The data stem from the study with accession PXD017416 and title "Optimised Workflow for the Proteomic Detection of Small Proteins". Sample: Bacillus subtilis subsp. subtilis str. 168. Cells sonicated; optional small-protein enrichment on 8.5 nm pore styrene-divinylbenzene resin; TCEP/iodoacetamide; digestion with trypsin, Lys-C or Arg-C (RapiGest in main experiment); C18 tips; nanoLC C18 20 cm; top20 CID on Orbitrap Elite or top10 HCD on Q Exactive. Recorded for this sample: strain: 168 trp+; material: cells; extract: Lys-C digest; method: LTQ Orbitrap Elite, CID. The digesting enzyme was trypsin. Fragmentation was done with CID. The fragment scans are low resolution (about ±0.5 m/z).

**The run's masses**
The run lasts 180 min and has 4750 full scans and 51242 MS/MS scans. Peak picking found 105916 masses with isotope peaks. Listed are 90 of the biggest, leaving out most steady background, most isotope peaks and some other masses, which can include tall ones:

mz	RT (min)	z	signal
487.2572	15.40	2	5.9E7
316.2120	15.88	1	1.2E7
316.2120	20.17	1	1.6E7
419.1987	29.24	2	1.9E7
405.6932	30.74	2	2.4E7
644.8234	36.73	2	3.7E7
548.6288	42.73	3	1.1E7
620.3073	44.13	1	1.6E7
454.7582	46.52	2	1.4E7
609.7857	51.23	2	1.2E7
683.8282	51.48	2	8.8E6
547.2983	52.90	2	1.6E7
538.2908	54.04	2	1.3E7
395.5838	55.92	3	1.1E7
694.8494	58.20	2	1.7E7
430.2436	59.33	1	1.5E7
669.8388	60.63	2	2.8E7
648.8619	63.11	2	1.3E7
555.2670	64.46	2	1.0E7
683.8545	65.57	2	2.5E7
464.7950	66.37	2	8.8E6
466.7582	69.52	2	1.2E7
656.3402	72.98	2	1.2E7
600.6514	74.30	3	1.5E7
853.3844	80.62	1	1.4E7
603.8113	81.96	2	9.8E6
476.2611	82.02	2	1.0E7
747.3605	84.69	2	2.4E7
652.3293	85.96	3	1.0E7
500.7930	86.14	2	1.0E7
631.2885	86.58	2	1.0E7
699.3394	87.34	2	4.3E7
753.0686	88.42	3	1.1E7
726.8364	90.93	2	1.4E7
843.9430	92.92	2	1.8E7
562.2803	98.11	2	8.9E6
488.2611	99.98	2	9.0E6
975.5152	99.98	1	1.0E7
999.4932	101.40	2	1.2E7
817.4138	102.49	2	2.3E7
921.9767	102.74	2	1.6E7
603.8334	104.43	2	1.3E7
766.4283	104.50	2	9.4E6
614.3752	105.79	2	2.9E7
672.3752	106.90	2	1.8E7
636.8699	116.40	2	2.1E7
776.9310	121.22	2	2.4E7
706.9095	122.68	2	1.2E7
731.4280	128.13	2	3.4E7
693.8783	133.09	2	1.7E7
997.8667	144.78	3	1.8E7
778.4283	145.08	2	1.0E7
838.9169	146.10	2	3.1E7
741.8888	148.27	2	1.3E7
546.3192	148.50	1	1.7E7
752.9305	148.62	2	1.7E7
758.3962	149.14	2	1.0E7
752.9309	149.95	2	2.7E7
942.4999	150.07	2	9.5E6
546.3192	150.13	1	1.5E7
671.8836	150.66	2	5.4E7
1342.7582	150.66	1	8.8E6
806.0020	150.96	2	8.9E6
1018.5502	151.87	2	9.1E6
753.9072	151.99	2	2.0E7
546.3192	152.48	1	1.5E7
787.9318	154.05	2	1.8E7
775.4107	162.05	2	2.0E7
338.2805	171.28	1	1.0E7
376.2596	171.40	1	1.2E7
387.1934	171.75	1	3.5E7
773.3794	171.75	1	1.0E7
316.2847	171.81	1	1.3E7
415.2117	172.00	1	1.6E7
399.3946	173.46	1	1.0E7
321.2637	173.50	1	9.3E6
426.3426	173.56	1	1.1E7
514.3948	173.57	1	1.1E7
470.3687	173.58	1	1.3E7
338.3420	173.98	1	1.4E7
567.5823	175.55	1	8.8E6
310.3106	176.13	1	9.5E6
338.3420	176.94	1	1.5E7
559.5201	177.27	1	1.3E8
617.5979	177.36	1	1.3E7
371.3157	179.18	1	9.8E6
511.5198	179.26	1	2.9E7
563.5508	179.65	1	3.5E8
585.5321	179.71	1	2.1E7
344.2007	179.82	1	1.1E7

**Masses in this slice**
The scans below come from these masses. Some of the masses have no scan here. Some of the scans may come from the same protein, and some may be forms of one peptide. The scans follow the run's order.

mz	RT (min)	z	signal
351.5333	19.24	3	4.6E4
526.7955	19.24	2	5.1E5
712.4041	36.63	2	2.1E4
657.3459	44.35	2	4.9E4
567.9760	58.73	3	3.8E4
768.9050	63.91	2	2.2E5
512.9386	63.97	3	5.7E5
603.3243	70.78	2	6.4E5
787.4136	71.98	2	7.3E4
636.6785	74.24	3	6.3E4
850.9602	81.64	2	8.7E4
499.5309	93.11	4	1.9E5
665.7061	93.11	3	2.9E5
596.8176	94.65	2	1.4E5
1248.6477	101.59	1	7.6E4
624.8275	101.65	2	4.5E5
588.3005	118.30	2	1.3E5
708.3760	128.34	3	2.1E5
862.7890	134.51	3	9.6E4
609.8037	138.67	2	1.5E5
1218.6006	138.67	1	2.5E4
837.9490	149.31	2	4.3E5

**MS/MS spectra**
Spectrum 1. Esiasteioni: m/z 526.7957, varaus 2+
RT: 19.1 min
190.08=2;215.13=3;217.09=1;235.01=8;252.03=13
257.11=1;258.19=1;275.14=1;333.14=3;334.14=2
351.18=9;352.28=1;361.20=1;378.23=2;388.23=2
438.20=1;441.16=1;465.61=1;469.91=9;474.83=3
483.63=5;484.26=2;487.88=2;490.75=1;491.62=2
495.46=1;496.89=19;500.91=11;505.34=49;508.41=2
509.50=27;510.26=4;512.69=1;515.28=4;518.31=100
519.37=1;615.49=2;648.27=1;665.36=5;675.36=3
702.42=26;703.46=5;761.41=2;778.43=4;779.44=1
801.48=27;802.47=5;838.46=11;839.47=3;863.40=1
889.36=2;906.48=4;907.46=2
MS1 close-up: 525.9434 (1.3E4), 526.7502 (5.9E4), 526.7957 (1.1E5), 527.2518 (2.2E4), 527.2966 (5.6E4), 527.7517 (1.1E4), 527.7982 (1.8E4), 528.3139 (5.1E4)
Best hit: NHVSNILQK - 0.99
Identified fragments: 388.23: y(3); 615.49: y(5); 702.42: y(6); 801.48: y(7); 469.91: y(8)++; 252.03: b(2); 351.18: b(3); 665.36: b(6); 778.43: b(7); 906.48: b(8); 484.26: y(4)-NH3; 235.01: b(2)-NH3; 333.14: b(3)-H2O; 352.28: b(3) iso1; 703.46: y(6) iso1; 779.44: b(7) iso1; 802.47: y(7) iso1; 907.46: b(8) iso1

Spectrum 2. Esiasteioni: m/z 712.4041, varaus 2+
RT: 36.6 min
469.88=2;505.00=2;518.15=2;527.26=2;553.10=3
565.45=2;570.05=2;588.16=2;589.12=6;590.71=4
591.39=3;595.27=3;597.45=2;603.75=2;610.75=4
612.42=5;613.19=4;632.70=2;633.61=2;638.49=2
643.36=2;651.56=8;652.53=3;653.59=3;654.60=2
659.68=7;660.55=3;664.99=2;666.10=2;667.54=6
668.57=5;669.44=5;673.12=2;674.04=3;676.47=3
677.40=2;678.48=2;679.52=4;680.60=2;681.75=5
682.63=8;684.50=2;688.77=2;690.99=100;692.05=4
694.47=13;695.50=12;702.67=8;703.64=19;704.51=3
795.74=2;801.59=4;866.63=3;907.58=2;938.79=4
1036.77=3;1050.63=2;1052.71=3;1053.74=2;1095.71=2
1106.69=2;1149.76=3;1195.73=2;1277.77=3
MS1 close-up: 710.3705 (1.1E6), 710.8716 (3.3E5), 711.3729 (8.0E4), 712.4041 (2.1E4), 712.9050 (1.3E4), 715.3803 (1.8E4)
Best hit: [Carbamyl]-TVKNHVSNILQK - 0.20; else TVK[Carbamyl]NHVSNILQK - 0.15
Identified fragments (top candidate): 801.59: y(7); 1052.71: y(9); 1036.77: b(9); 1149.76: b(10); 1277.77: b(11); 694.47: a(6); 703.64: p-H2O++

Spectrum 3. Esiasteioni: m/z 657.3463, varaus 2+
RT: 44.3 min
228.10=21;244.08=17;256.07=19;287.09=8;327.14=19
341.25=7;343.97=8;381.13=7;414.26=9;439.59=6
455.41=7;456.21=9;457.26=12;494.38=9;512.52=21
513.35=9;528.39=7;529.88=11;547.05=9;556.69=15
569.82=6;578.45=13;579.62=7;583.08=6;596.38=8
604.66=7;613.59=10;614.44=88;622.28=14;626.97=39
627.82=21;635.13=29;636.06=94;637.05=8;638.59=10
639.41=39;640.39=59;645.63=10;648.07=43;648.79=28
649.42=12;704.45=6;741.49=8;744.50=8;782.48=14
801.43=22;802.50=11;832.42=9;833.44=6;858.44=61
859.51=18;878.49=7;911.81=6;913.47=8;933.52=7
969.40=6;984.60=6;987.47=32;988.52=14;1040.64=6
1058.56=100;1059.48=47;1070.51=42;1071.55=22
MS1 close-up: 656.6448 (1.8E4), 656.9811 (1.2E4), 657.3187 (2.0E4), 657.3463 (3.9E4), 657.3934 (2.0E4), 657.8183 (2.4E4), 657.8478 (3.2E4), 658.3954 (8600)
Best hit: [Carbamidomethyl]-VVAEGGSYLHPK - 0.80
Identified fragments: 244.08: y(2); 381.13: y(3); 744.50: y(6); 801.43: y(7); 858.44: y(8); 987.47: y(9); 1058.56: y(10); 529.88: y(10)++; 256.07: b(2); 327.14: b(3); 456.21: b(4); 933.52: b(9); 1070.51: b(10); 639.41: y(5)-H2O; 969.40: y(9)-H2O; 1040.64: y(10)-H2O; 228.10: a(2); 494.38: y(4) or y(9)++; 648.07: p-H2O++; 802.50: y(7) iso1; 859.51: y(8) iso1; 988.52: y(9) iso1; 1059.48: y(10) iso1; 1071.55: b(10) iso1

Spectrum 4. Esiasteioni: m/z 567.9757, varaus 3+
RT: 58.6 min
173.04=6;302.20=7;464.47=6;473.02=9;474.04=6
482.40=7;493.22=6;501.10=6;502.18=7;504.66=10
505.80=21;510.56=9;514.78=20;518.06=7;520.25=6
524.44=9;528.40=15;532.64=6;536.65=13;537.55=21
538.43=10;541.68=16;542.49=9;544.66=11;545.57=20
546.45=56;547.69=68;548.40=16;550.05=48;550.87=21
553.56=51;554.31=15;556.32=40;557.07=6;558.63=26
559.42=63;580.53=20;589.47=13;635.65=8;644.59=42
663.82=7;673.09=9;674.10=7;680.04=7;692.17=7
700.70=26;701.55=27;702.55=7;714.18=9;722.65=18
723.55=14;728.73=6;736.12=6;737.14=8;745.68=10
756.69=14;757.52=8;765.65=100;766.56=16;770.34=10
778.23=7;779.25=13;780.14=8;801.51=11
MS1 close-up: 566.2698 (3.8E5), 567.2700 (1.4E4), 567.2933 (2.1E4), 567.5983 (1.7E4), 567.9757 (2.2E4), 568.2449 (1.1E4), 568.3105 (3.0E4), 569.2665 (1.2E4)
Best hit: [Carbamyl]-EELQARETLSNLKK - 0.80
Identified fragments: 502.18: y(4); 589.47: y(5); 580.53: y(10)++; 644.59: y(11)++; 765.65: y(13)++; 173.04: b(1); 302.20: b(2); 770.34: b(6); 548.40: b(9)-H2O++

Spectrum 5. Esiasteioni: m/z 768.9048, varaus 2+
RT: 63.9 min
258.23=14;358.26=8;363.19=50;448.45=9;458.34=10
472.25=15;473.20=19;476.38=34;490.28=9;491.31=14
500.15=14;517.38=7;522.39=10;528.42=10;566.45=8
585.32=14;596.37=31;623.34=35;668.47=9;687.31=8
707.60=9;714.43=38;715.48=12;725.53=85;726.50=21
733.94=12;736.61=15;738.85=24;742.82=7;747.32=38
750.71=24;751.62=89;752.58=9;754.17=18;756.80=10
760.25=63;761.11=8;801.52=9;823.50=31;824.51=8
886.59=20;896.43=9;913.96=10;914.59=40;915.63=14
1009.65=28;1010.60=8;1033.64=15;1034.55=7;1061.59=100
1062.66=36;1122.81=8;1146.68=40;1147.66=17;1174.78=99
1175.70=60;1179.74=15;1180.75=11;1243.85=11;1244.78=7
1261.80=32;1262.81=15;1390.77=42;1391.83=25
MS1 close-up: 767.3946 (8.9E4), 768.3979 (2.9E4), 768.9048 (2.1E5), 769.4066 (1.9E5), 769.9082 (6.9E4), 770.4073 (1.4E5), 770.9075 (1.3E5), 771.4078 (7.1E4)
Best hit: SNRGIGESLFISEK - 0.99
Identified fragments: 363.19: y(3); 476.38: y(4); 623.34: y(5); 736.61: y(6); 823.50: y(7); 1009.65: y(9); 1122.81: y(10); 1179.74: y(11); 668.47: y(12)++; 725.53: y(13)++; 358.26: b(3); 528.42: b(5); 585.32: b(6); 714.43: b(7); 801.52: b(8); 914.59: b(9); 1061.59: b(10); 1174.78: b(11); 1261.80: b(12); 1390.77: b(13); 258.23: y(2)-H2O; 458.34: y(4)-H2O; 886.59: a(9); 1033.64: a(10); 760.25: p-H2O++; 715.48: b(7) iso1; 824.51: y(7) iso1; 915.63: b(9) iso1; 1010.60: y(9) iso1; 1062.66: b(10) iso1; 1175.70: b(11) iso1; 1180.75: y(11) iso1; 1262.81: b(12) iso1; 1391.83: b(13) iso1

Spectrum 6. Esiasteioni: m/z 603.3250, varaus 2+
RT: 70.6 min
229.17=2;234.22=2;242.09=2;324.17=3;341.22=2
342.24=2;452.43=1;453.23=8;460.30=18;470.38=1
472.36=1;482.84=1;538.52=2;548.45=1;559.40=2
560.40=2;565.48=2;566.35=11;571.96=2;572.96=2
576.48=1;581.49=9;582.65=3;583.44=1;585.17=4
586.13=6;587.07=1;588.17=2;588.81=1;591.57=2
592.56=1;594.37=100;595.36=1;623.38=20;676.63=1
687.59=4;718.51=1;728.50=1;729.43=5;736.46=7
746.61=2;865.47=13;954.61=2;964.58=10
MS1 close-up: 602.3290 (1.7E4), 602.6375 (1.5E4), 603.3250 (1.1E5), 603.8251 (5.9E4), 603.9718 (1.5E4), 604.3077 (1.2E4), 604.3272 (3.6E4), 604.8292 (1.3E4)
Best hit: QLVELYPESK - 0.99
Identified fragments: 460.30: y(4); 623.38: y(5); 736.46: y(6); 865.47: y(7); 964.58: y(8); 341.22: b(3); 746.61: b(6); 324.17: b(3)-NH3; 453.23: b(4)-NH3; 565.48: b(5)-H2O; 566.35: b(5)-NH3; 729.43: b(6)-NH3; 594.37: p-H2O++

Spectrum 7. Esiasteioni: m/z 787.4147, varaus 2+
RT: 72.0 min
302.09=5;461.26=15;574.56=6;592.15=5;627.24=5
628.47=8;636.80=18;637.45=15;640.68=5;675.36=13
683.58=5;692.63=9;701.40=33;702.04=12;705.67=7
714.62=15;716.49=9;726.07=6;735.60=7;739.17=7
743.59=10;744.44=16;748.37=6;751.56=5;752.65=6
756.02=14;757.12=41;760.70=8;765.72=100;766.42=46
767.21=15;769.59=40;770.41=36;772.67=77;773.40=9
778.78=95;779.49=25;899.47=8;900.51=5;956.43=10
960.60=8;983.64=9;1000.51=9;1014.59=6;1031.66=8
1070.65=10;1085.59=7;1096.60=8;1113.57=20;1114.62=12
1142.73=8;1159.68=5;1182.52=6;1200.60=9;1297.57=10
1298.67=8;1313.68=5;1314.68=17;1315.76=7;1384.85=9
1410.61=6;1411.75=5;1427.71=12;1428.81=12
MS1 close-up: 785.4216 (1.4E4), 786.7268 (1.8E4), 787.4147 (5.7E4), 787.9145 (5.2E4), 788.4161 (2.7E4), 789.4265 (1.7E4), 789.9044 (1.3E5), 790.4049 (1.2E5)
Best hit: [Carbamyl]-EELQARETLSNLK - 0.85
Identified fragments: 461.26: y(4); 574.56: y(5); 675.36: y(6); 960.60: y(8); 1031.66: y(9); 1159.68: y(10); 636.80: y(11)++; 701.40: y(12)++; 302.09: b(2); 899.47: b(7); 1000.51: b(8); 1113.57: b(9); 1200.60: b(10); 1314.68: b(11); 1427.71: b(12); 714.62: b(12)++; 1014.59: y(9)-NH3; 1142.73: y(10)-NH3; 692.63: y(12)-H2O++; 1096.60: b(9)-NH3; 1182.52: b(10)-H2O; 1297.57: b(11)-NH3; 1410.61: b(12)-NH3; 1085.59: a(9); 778.78: p-H2O++; 900.51: b(7) iso1; 1114.62: b(9) iso1; 1298.67: b(11)-NH3 iso1; 1315.76: b(11) iso1; 1411.75: b(12)-NH3 iso1; 1428.81: b(12) iso1

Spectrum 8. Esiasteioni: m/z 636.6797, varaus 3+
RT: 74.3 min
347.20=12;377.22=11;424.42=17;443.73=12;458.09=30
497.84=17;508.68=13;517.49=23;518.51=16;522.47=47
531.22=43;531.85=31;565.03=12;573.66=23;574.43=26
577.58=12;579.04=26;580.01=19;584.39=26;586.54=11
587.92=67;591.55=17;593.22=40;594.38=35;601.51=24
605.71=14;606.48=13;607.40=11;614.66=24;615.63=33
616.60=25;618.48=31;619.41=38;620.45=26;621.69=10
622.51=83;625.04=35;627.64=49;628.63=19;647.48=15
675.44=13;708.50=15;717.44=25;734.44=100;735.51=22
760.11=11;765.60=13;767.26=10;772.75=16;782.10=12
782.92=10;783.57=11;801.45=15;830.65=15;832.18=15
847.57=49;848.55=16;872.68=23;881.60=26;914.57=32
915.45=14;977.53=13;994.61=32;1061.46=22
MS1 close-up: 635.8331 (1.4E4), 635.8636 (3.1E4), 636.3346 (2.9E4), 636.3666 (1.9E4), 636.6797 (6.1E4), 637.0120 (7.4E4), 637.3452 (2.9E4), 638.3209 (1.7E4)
Relative to scan 5, this peptide measures about 371.22 Da heavier. Shared peaks include scan 5's b(8), b(9) and b(10). Shifted by that mass: that scan's y(3) to 734.44 (y(6) here), y(4) to 847.57 (y(7) here), y(5) to 994.61 (y(8) here).
Best hit: SNRGIGESLFISEK[Carbamyl]TVK - 0.90
Identified fragments: 347.20: y(3); 647.48: y(5); 734.44: y(6); 847.57: y(7); 424.42: y(7)++; 994.61: y(8); 497.84: y(8)++; 801.45: b(8); 914.57: b(9); 458.09: b(9)++; 1061.46: b(10); 531.22: b(10)++; 587.92: b(11)++; 832.18: b(15)++; 881.60: b(16)++; 717.44: y(6)-NH3; 522.47: b(10)-H2O++; 622.51: b(12)-H2O++; 735.51: y(6) iso1; 848.55: y(7) iso1; 915.45: b(9) iso1

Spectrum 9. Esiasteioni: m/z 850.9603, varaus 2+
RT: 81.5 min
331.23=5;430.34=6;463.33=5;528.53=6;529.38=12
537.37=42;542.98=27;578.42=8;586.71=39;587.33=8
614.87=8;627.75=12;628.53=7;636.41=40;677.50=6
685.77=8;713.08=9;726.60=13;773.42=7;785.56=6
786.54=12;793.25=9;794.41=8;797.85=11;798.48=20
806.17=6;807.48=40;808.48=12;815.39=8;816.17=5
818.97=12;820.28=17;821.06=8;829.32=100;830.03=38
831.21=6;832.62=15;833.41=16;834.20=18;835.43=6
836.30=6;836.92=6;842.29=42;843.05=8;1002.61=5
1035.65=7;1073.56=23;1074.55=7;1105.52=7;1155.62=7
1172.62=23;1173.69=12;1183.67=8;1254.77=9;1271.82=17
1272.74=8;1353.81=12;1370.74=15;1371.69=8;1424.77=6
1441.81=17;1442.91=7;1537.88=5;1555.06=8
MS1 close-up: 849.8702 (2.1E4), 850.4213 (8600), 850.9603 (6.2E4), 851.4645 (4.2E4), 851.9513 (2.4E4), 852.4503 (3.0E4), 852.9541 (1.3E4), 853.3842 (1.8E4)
Best hit: unidentified

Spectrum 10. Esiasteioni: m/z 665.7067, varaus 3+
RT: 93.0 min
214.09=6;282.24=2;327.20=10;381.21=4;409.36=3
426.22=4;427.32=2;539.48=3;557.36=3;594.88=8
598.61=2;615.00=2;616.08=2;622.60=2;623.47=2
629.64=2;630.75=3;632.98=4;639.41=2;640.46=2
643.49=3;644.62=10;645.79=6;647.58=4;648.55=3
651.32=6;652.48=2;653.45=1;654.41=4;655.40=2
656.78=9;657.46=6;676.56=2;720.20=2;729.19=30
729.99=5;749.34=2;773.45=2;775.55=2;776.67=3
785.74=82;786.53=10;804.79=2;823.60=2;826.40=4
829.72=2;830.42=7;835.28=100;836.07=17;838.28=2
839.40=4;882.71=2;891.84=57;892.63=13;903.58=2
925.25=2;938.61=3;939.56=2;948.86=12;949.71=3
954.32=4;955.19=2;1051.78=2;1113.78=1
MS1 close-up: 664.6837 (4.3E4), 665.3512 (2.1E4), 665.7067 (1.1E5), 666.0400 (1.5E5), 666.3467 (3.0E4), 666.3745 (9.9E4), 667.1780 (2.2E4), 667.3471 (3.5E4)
Best hit: VNIVIIDDHQLFREGVK - 0.99
Identified fragments: 615.00: y(10)++; 729.19: y(12)++; 785.74: y(13)++; 835.28: y(14)++; 891.84: y(15)++; 948.86: y(16)++; 214.09: b(2); 327.20: b(3); 426.22: b(4); 539.48: b(5); 630.75: b(11)++; 830.42: y(7)-H2O

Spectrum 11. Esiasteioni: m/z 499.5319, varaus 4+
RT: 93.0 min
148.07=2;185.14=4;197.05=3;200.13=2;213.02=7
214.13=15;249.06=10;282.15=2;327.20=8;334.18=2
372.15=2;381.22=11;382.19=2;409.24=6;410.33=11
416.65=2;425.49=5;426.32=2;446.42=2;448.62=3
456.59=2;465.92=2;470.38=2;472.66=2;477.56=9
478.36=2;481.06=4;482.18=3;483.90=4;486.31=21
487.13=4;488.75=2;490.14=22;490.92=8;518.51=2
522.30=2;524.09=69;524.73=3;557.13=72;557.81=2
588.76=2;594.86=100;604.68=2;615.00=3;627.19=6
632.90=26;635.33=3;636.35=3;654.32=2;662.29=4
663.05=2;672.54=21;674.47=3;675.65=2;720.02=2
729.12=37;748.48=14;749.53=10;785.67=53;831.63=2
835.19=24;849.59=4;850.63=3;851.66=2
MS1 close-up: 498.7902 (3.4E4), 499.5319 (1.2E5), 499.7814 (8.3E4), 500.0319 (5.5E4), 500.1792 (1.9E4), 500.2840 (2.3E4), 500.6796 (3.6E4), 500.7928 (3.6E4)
Same neutral mass as scan 10, in a different charge state and at about the same time. Recurring here: scan 10's b(2), b(3), y(10)++, y(12)++, y(13)++ and y(14)++.
Best hit: VNIVIIDDHQLFREGVK - 0.99
Identified fragments: 615.00: y(10)++; 410.33: y(10)+++; 672.54: y(11)++; 729.12: y(12)++; 486.31: y(12)+++; 785.67: y(13)++; 524.09: y(13)+++; 835.19: y(14)++; 594.86: y(15)+++; 632.90: y(16)+++; 214.13: b(2); 327.20: b(3); 197.05: b(2)-NH3; 409.24: b(4)-NH3; 557.13: y(14)+++ or y(9)++

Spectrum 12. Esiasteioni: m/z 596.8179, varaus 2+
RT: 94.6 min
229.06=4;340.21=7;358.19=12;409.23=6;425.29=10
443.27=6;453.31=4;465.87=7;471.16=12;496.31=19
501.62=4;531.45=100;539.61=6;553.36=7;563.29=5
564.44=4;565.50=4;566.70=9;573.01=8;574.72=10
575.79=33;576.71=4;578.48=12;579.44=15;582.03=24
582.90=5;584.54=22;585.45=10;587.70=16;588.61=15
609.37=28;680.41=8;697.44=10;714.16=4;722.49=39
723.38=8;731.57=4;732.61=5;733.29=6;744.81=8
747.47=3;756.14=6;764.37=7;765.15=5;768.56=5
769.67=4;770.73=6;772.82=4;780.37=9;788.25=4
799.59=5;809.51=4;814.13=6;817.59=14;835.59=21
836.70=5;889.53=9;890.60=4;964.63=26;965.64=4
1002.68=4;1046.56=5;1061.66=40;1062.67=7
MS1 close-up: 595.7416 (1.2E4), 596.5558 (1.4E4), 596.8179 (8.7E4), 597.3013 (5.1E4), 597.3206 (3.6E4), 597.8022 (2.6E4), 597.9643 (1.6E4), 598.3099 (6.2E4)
Best hit: MPELIIAYDK - 0.99
Identified fragments: 425.29: y(3); 496.31: y(4); 609.37: y(5); 722.49: y(6); 835.59: y(7); 964.63: y(8); 1061.66: y(9); 531.45: y(9)++; 229.06: b(2); 358.19: b(3); 471.16: b(4); 697.44: b(6); 768.56: b(7); 1046.56: b(9); 817.59: y(7)-H2O; 340.21: b(3)-H2O; 453.31: b(4)-H2O; 443.27: a(4); 587.70: p-H2O++; 723.38: y(6) iso1; 836.70: y(7) iso1; 965.64: y(8) iso1; 1062.67: y(9) iso1

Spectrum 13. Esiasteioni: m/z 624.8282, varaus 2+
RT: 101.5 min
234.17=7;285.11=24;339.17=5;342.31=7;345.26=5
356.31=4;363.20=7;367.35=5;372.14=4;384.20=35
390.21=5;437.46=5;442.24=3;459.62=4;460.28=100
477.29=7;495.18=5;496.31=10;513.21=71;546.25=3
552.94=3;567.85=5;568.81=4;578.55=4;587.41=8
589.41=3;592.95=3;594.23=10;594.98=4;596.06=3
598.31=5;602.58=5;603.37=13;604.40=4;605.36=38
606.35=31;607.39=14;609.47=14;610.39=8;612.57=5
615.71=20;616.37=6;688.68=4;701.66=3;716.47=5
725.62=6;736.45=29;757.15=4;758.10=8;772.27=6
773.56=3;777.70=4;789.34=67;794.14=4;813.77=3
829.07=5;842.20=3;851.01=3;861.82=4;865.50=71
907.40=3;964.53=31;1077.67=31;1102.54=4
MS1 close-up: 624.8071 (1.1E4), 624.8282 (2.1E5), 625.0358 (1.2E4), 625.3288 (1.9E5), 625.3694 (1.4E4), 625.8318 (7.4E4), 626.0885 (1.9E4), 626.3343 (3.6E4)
Compared with scan 6, the neutral mass is about 43.01 Da heavier. The peaks in common include that scan's y(4), y(6), y(7) and y(8). Shifted by that mass: that scan's b(3) to 384.20, b(6) to 789.34.
Best hit: [Carbamyl]-QLVELYPESK - 0.90
Identified fragments: 234.17: y(2); 363.20: y(3); 460.28: y(4); 736.45: y(6); 865.50: y(7); 964.53: y(8); 1077.67: y(9); 285.11: b(2); 384.20: b(3); 513.21: b(4); 789.34: b(6); 1102.54: b(9); 345.26: y(3)-H2O; 442.24: y(4)-H2O; 367.35: b(3)-NH3; 495.18: b(4)-H2O; 496.31: b(4)-NH3; 609.47: b(5)-NH3; 356.31: a(3); 615.71: p-H2O++

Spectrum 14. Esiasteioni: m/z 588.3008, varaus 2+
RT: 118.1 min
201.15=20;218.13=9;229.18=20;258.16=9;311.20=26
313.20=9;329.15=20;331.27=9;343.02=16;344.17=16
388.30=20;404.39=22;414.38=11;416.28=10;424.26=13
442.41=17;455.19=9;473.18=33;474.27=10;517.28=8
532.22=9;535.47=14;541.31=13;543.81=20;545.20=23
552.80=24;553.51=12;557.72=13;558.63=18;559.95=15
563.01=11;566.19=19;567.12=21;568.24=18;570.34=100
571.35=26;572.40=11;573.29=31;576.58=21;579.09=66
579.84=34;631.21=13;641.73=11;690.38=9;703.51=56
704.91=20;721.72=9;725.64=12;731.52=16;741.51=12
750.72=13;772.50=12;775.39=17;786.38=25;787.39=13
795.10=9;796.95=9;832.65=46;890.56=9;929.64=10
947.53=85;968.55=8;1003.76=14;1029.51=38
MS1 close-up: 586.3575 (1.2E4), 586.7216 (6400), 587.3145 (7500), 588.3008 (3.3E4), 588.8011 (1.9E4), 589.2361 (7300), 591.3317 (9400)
Best hit: DLDEIWSGIK - 0.99
Identified fragments: 404.39: y(4); 703.51: y(6); 832.65: y(7); 947.53: y(8); 229.18: b(2); 473.18: b(4); 772.50: b(6); 1029.51: b(9); 455.19: b(4)-H2O; 201.15: a(2); 579.09: p-H2O++; 474.27: b(4) iso1

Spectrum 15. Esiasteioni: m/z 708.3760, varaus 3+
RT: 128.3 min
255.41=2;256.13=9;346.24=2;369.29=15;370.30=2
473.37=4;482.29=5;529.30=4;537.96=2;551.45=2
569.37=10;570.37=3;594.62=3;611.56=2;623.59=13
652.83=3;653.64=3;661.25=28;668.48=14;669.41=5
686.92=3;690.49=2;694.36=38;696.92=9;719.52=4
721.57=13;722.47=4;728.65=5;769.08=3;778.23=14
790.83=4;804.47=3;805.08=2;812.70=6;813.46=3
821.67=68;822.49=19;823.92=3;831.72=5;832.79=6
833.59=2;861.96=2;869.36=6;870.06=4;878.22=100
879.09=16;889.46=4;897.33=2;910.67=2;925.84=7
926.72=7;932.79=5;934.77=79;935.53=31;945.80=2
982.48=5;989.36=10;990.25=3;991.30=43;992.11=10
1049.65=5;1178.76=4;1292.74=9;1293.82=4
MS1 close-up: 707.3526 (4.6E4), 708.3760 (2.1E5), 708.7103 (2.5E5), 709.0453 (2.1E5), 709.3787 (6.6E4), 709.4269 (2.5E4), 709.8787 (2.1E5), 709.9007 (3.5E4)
Best hit: [Carbamyl]-VIILSIHDDENYVTHALK - 0.90
Identified fragments: 668.48: y(6); 473.37: y(8)++; 537.96: y(9)++; 652.83: y(11)++; 721.57: y(12)++; 821.67: y(14)++; 878.22: y(15)++; 934.77: y(16)++; 623.59: y(16)+++; 991.30: y(17)++; 661.25: y(17)+++; 256.13: b(2); 369.29: b(3); 482.29: b(4); 1049.65: b(9); 1178.76: b(10); 1292.74: b(11); 989.36: b(17)++; 569.37: y(5) or b(5); 778.23: b(13)++ or y(13)++; 370.30: b(3) iso1; 669.41: y(6) iso1; 1293.82: b(11) iso1

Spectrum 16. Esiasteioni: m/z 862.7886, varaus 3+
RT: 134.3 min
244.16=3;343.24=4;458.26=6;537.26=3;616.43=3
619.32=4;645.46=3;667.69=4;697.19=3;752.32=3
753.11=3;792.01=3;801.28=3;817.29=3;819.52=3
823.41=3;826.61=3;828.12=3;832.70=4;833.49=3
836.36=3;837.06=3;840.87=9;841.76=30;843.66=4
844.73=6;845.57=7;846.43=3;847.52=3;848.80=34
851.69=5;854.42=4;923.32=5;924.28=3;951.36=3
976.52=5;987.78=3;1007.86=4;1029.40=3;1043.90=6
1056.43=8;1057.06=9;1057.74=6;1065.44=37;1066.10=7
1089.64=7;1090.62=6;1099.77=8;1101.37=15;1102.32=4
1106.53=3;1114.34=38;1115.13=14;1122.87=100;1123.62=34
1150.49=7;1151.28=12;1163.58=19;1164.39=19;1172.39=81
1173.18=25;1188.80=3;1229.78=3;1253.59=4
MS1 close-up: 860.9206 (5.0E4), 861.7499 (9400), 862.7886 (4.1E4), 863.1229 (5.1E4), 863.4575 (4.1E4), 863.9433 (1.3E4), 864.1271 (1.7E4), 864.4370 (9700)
Best hit: [Carbamyl]-VLLEQDRNLERLQSYIDDVPK - 0.30
Identified fragments: 244.16: y(2); 343.24: y(3); 458.26: y(4); 845.57: y(14)++; 1253.59: b(10); 1065.44: b(17)++; 1122.87: b(18)++; 1172.39: b(19)++; 1101.37: y(18)-NH3++; 1163.58: b(19)-NH3++ or b(19)-H2O++

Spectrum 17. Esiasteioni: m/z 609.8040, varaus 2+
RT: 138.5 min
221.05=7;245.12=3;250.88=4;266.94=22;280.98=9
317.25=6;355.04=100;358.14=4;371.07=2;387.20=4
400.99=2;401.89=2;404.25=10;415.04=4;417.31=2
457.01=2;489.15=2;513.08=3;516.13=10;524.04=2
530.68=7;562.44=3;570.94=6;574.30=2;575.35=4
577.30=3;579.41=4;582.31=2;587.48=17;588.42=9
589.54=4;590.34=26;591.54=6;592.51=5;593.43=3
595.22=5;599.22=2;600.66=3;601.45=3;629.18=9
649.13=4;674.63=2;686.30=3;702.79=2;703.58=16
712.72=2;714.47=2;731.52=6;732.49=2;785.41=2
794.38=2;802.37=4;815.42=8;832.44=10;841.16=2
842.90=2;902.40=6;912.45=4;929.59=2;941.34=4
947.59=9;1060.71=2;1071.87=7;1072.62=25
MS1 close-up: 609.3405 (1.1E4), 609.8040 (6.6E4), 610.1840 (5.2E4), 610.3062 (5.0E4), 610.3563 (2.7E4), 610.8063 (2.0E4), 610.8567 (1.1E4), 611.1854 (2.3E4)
Compared with scan 14, this peptide measures about 43.01 Da heavier. Recurring here: that scan's y(4), y(6), y(7) and y(8). Shifted by that mass: that scan's b(4) to 516.13, b(6) to 815.42, b(9) to 1072.62.
Best hit: [Carbamyl]-DLDEIWSGIK - 0.90
Identified fragments: 317.25: y(3); 404.25: y(4); 590.34: y(5); 703.58: y(6); 832.44: y(7); 947.59: y(8); 1060.71: y(9); 516.13: b(4); 629.18: b(5); 815.42: b(6); 902.40: b(7); 1072.62: b(9); 941.34: b(8)-H2O; 591.54: y(5) iso1

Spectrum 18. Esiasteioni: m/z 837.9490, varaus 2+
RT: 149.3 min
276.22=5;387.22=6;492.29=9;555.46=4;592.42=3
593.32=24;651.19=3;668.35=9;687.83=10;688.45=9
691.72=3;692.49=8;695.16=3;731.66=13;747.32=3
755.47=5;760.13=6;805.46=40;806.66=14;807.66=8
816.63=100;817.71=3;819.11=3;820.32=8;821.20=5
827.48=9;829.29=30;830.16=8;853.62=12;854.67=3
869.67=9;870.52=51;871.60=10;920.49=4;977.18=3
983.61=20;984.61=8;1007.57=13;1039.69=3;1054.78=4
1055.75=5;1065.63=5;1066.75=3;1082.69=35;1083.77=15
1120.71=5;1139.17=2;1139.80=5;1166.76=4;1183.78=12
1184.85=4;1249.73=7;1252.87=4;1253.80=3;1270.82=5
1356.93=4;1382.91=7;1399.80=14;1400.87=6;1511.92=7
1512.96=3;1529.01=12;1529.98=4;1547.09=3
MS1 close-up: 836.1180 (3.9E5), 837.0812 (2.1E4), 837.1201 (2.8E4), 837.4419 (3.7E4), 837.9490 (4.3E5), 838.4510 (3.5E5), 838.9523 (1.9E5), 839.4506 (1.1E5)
Best hit: [Carbamyl]-ILREISDLVTSEEK - 0.90
Identified fragments: 276.22: y(2); 492.29: y(4); 593.32: y(5); 692.49: y(6); 805.46: y(7); 920.49: y(8); 1007.57: y(9); 1120.71: y(10); 1249.73: y(11); 760.13: y(13)++; 555.46: b(4); 668.35: b(5); 755.47: b(6); 870.52: b(7); 983.61: b(8); 1082.69: b(9); 1183.78: b(10); 592.42: b(10)++; 1270.82: b(11); 1399.80: b(12); 1529.01: b(13); 387.22: y(3)-H2O; 853.62: b(7)-NH3; 1065.63: b(9)-NH3; 1166.76: b(10)-NH3; 1252.87: b(11)-H2O; 1382.91: b(12)-NH3; 1511.92: b(13)-NH3; 829.29: p-H2O++; 854.67: b(7)-NH3 iso1; 871.60: b(7) iso1; 984.61: b(8) iso1; 1066.75: b(9)-NH3 iso1; 1083.77: b(9) iso1; 1184.85: b(10) iso1; 1400.87: b(12) iso1; 1512.96: b(13)-NH3 iso1; 1529.98: b(13) iso1

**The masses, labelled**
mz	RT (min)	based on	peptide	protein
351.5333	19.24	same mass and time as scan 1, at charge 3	NHVSNILQK	degU
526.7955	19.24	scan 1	NHVSNILQK	degU
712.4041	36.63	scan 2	[Carbamyl]-TVKNHVSNILQK (only a guess)	degU, if the peptide is right
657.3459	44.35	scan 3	[Carbamidomethyl]-VVAEGGSYLHPK (uncertain)	degU, if the peptide is right
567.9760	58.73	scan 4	[Carbamyl]-EELQARETLSNLKK (uncertain)	ezrA, if the peptide is right
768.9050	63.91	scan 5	SNRGIGESLFISEK	degU
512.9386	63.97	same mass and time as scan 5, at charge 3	SNRGIGESLFISEK	degU
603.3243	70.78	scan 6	QLVELYPESK	degU
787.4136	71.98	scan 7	[Carbamyl]-EELQARETLSNLK	ezrA
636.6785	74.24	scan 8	SNRGIGESLFISEK[Carbamyl]TVK	degU
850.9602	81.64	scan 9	unknown	-
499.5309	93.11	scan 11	VNIVIIDDHQLFREGVK	degU
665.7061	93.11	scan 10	VNIVIIDDHQLFREGVK	degU
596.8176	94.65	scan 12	MPELIIAYDK	ezrA
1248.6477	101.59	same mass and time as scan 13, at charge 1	[Carbamyl]-QLVELYPESK	degU
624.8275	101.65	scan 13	[Carbamyl]-QLVELYPESK	degU
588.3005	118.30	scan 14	DLDEIWSGIK	ezrA
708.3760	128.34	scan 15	[Carbamyl]-VIILSIHDDENYVTHALK	degU
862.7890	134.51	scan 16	[Carbamyl]-VLLEQDRNLERLQSYIDDVPK (only a guess)	ezrA, if the peptide is right
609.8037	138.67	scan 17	[Carbamyl]-DLDEIWSGIK	ezrA
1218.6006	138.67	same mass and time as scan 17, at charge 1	[Carbamyl]-DLDEIWSGIK	ezrA
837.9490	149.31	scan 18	[Carbamyl]-ILREISDLVTSEEK	ezrA

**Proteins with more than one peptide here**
- Scans 1, 5, 6, 8, 10, 11, 13 and 15: 6 peptides of Transcriptional regulatory protein DegU (degU, P13800). These scans cover residues 4-20, 70-97 and 182-207 of its 229 residues. Scans 2 and 3 may belong here too.
- Scans 7, 12, 14, 17 and 18: 4 peptides of Septation ring formation regulator EzrA (ezrA, O34894). These scans cover residues 122-135, 171-180, 311-320 and 411-423 of its 562 residues. Scans 4 and 16 may belong here too.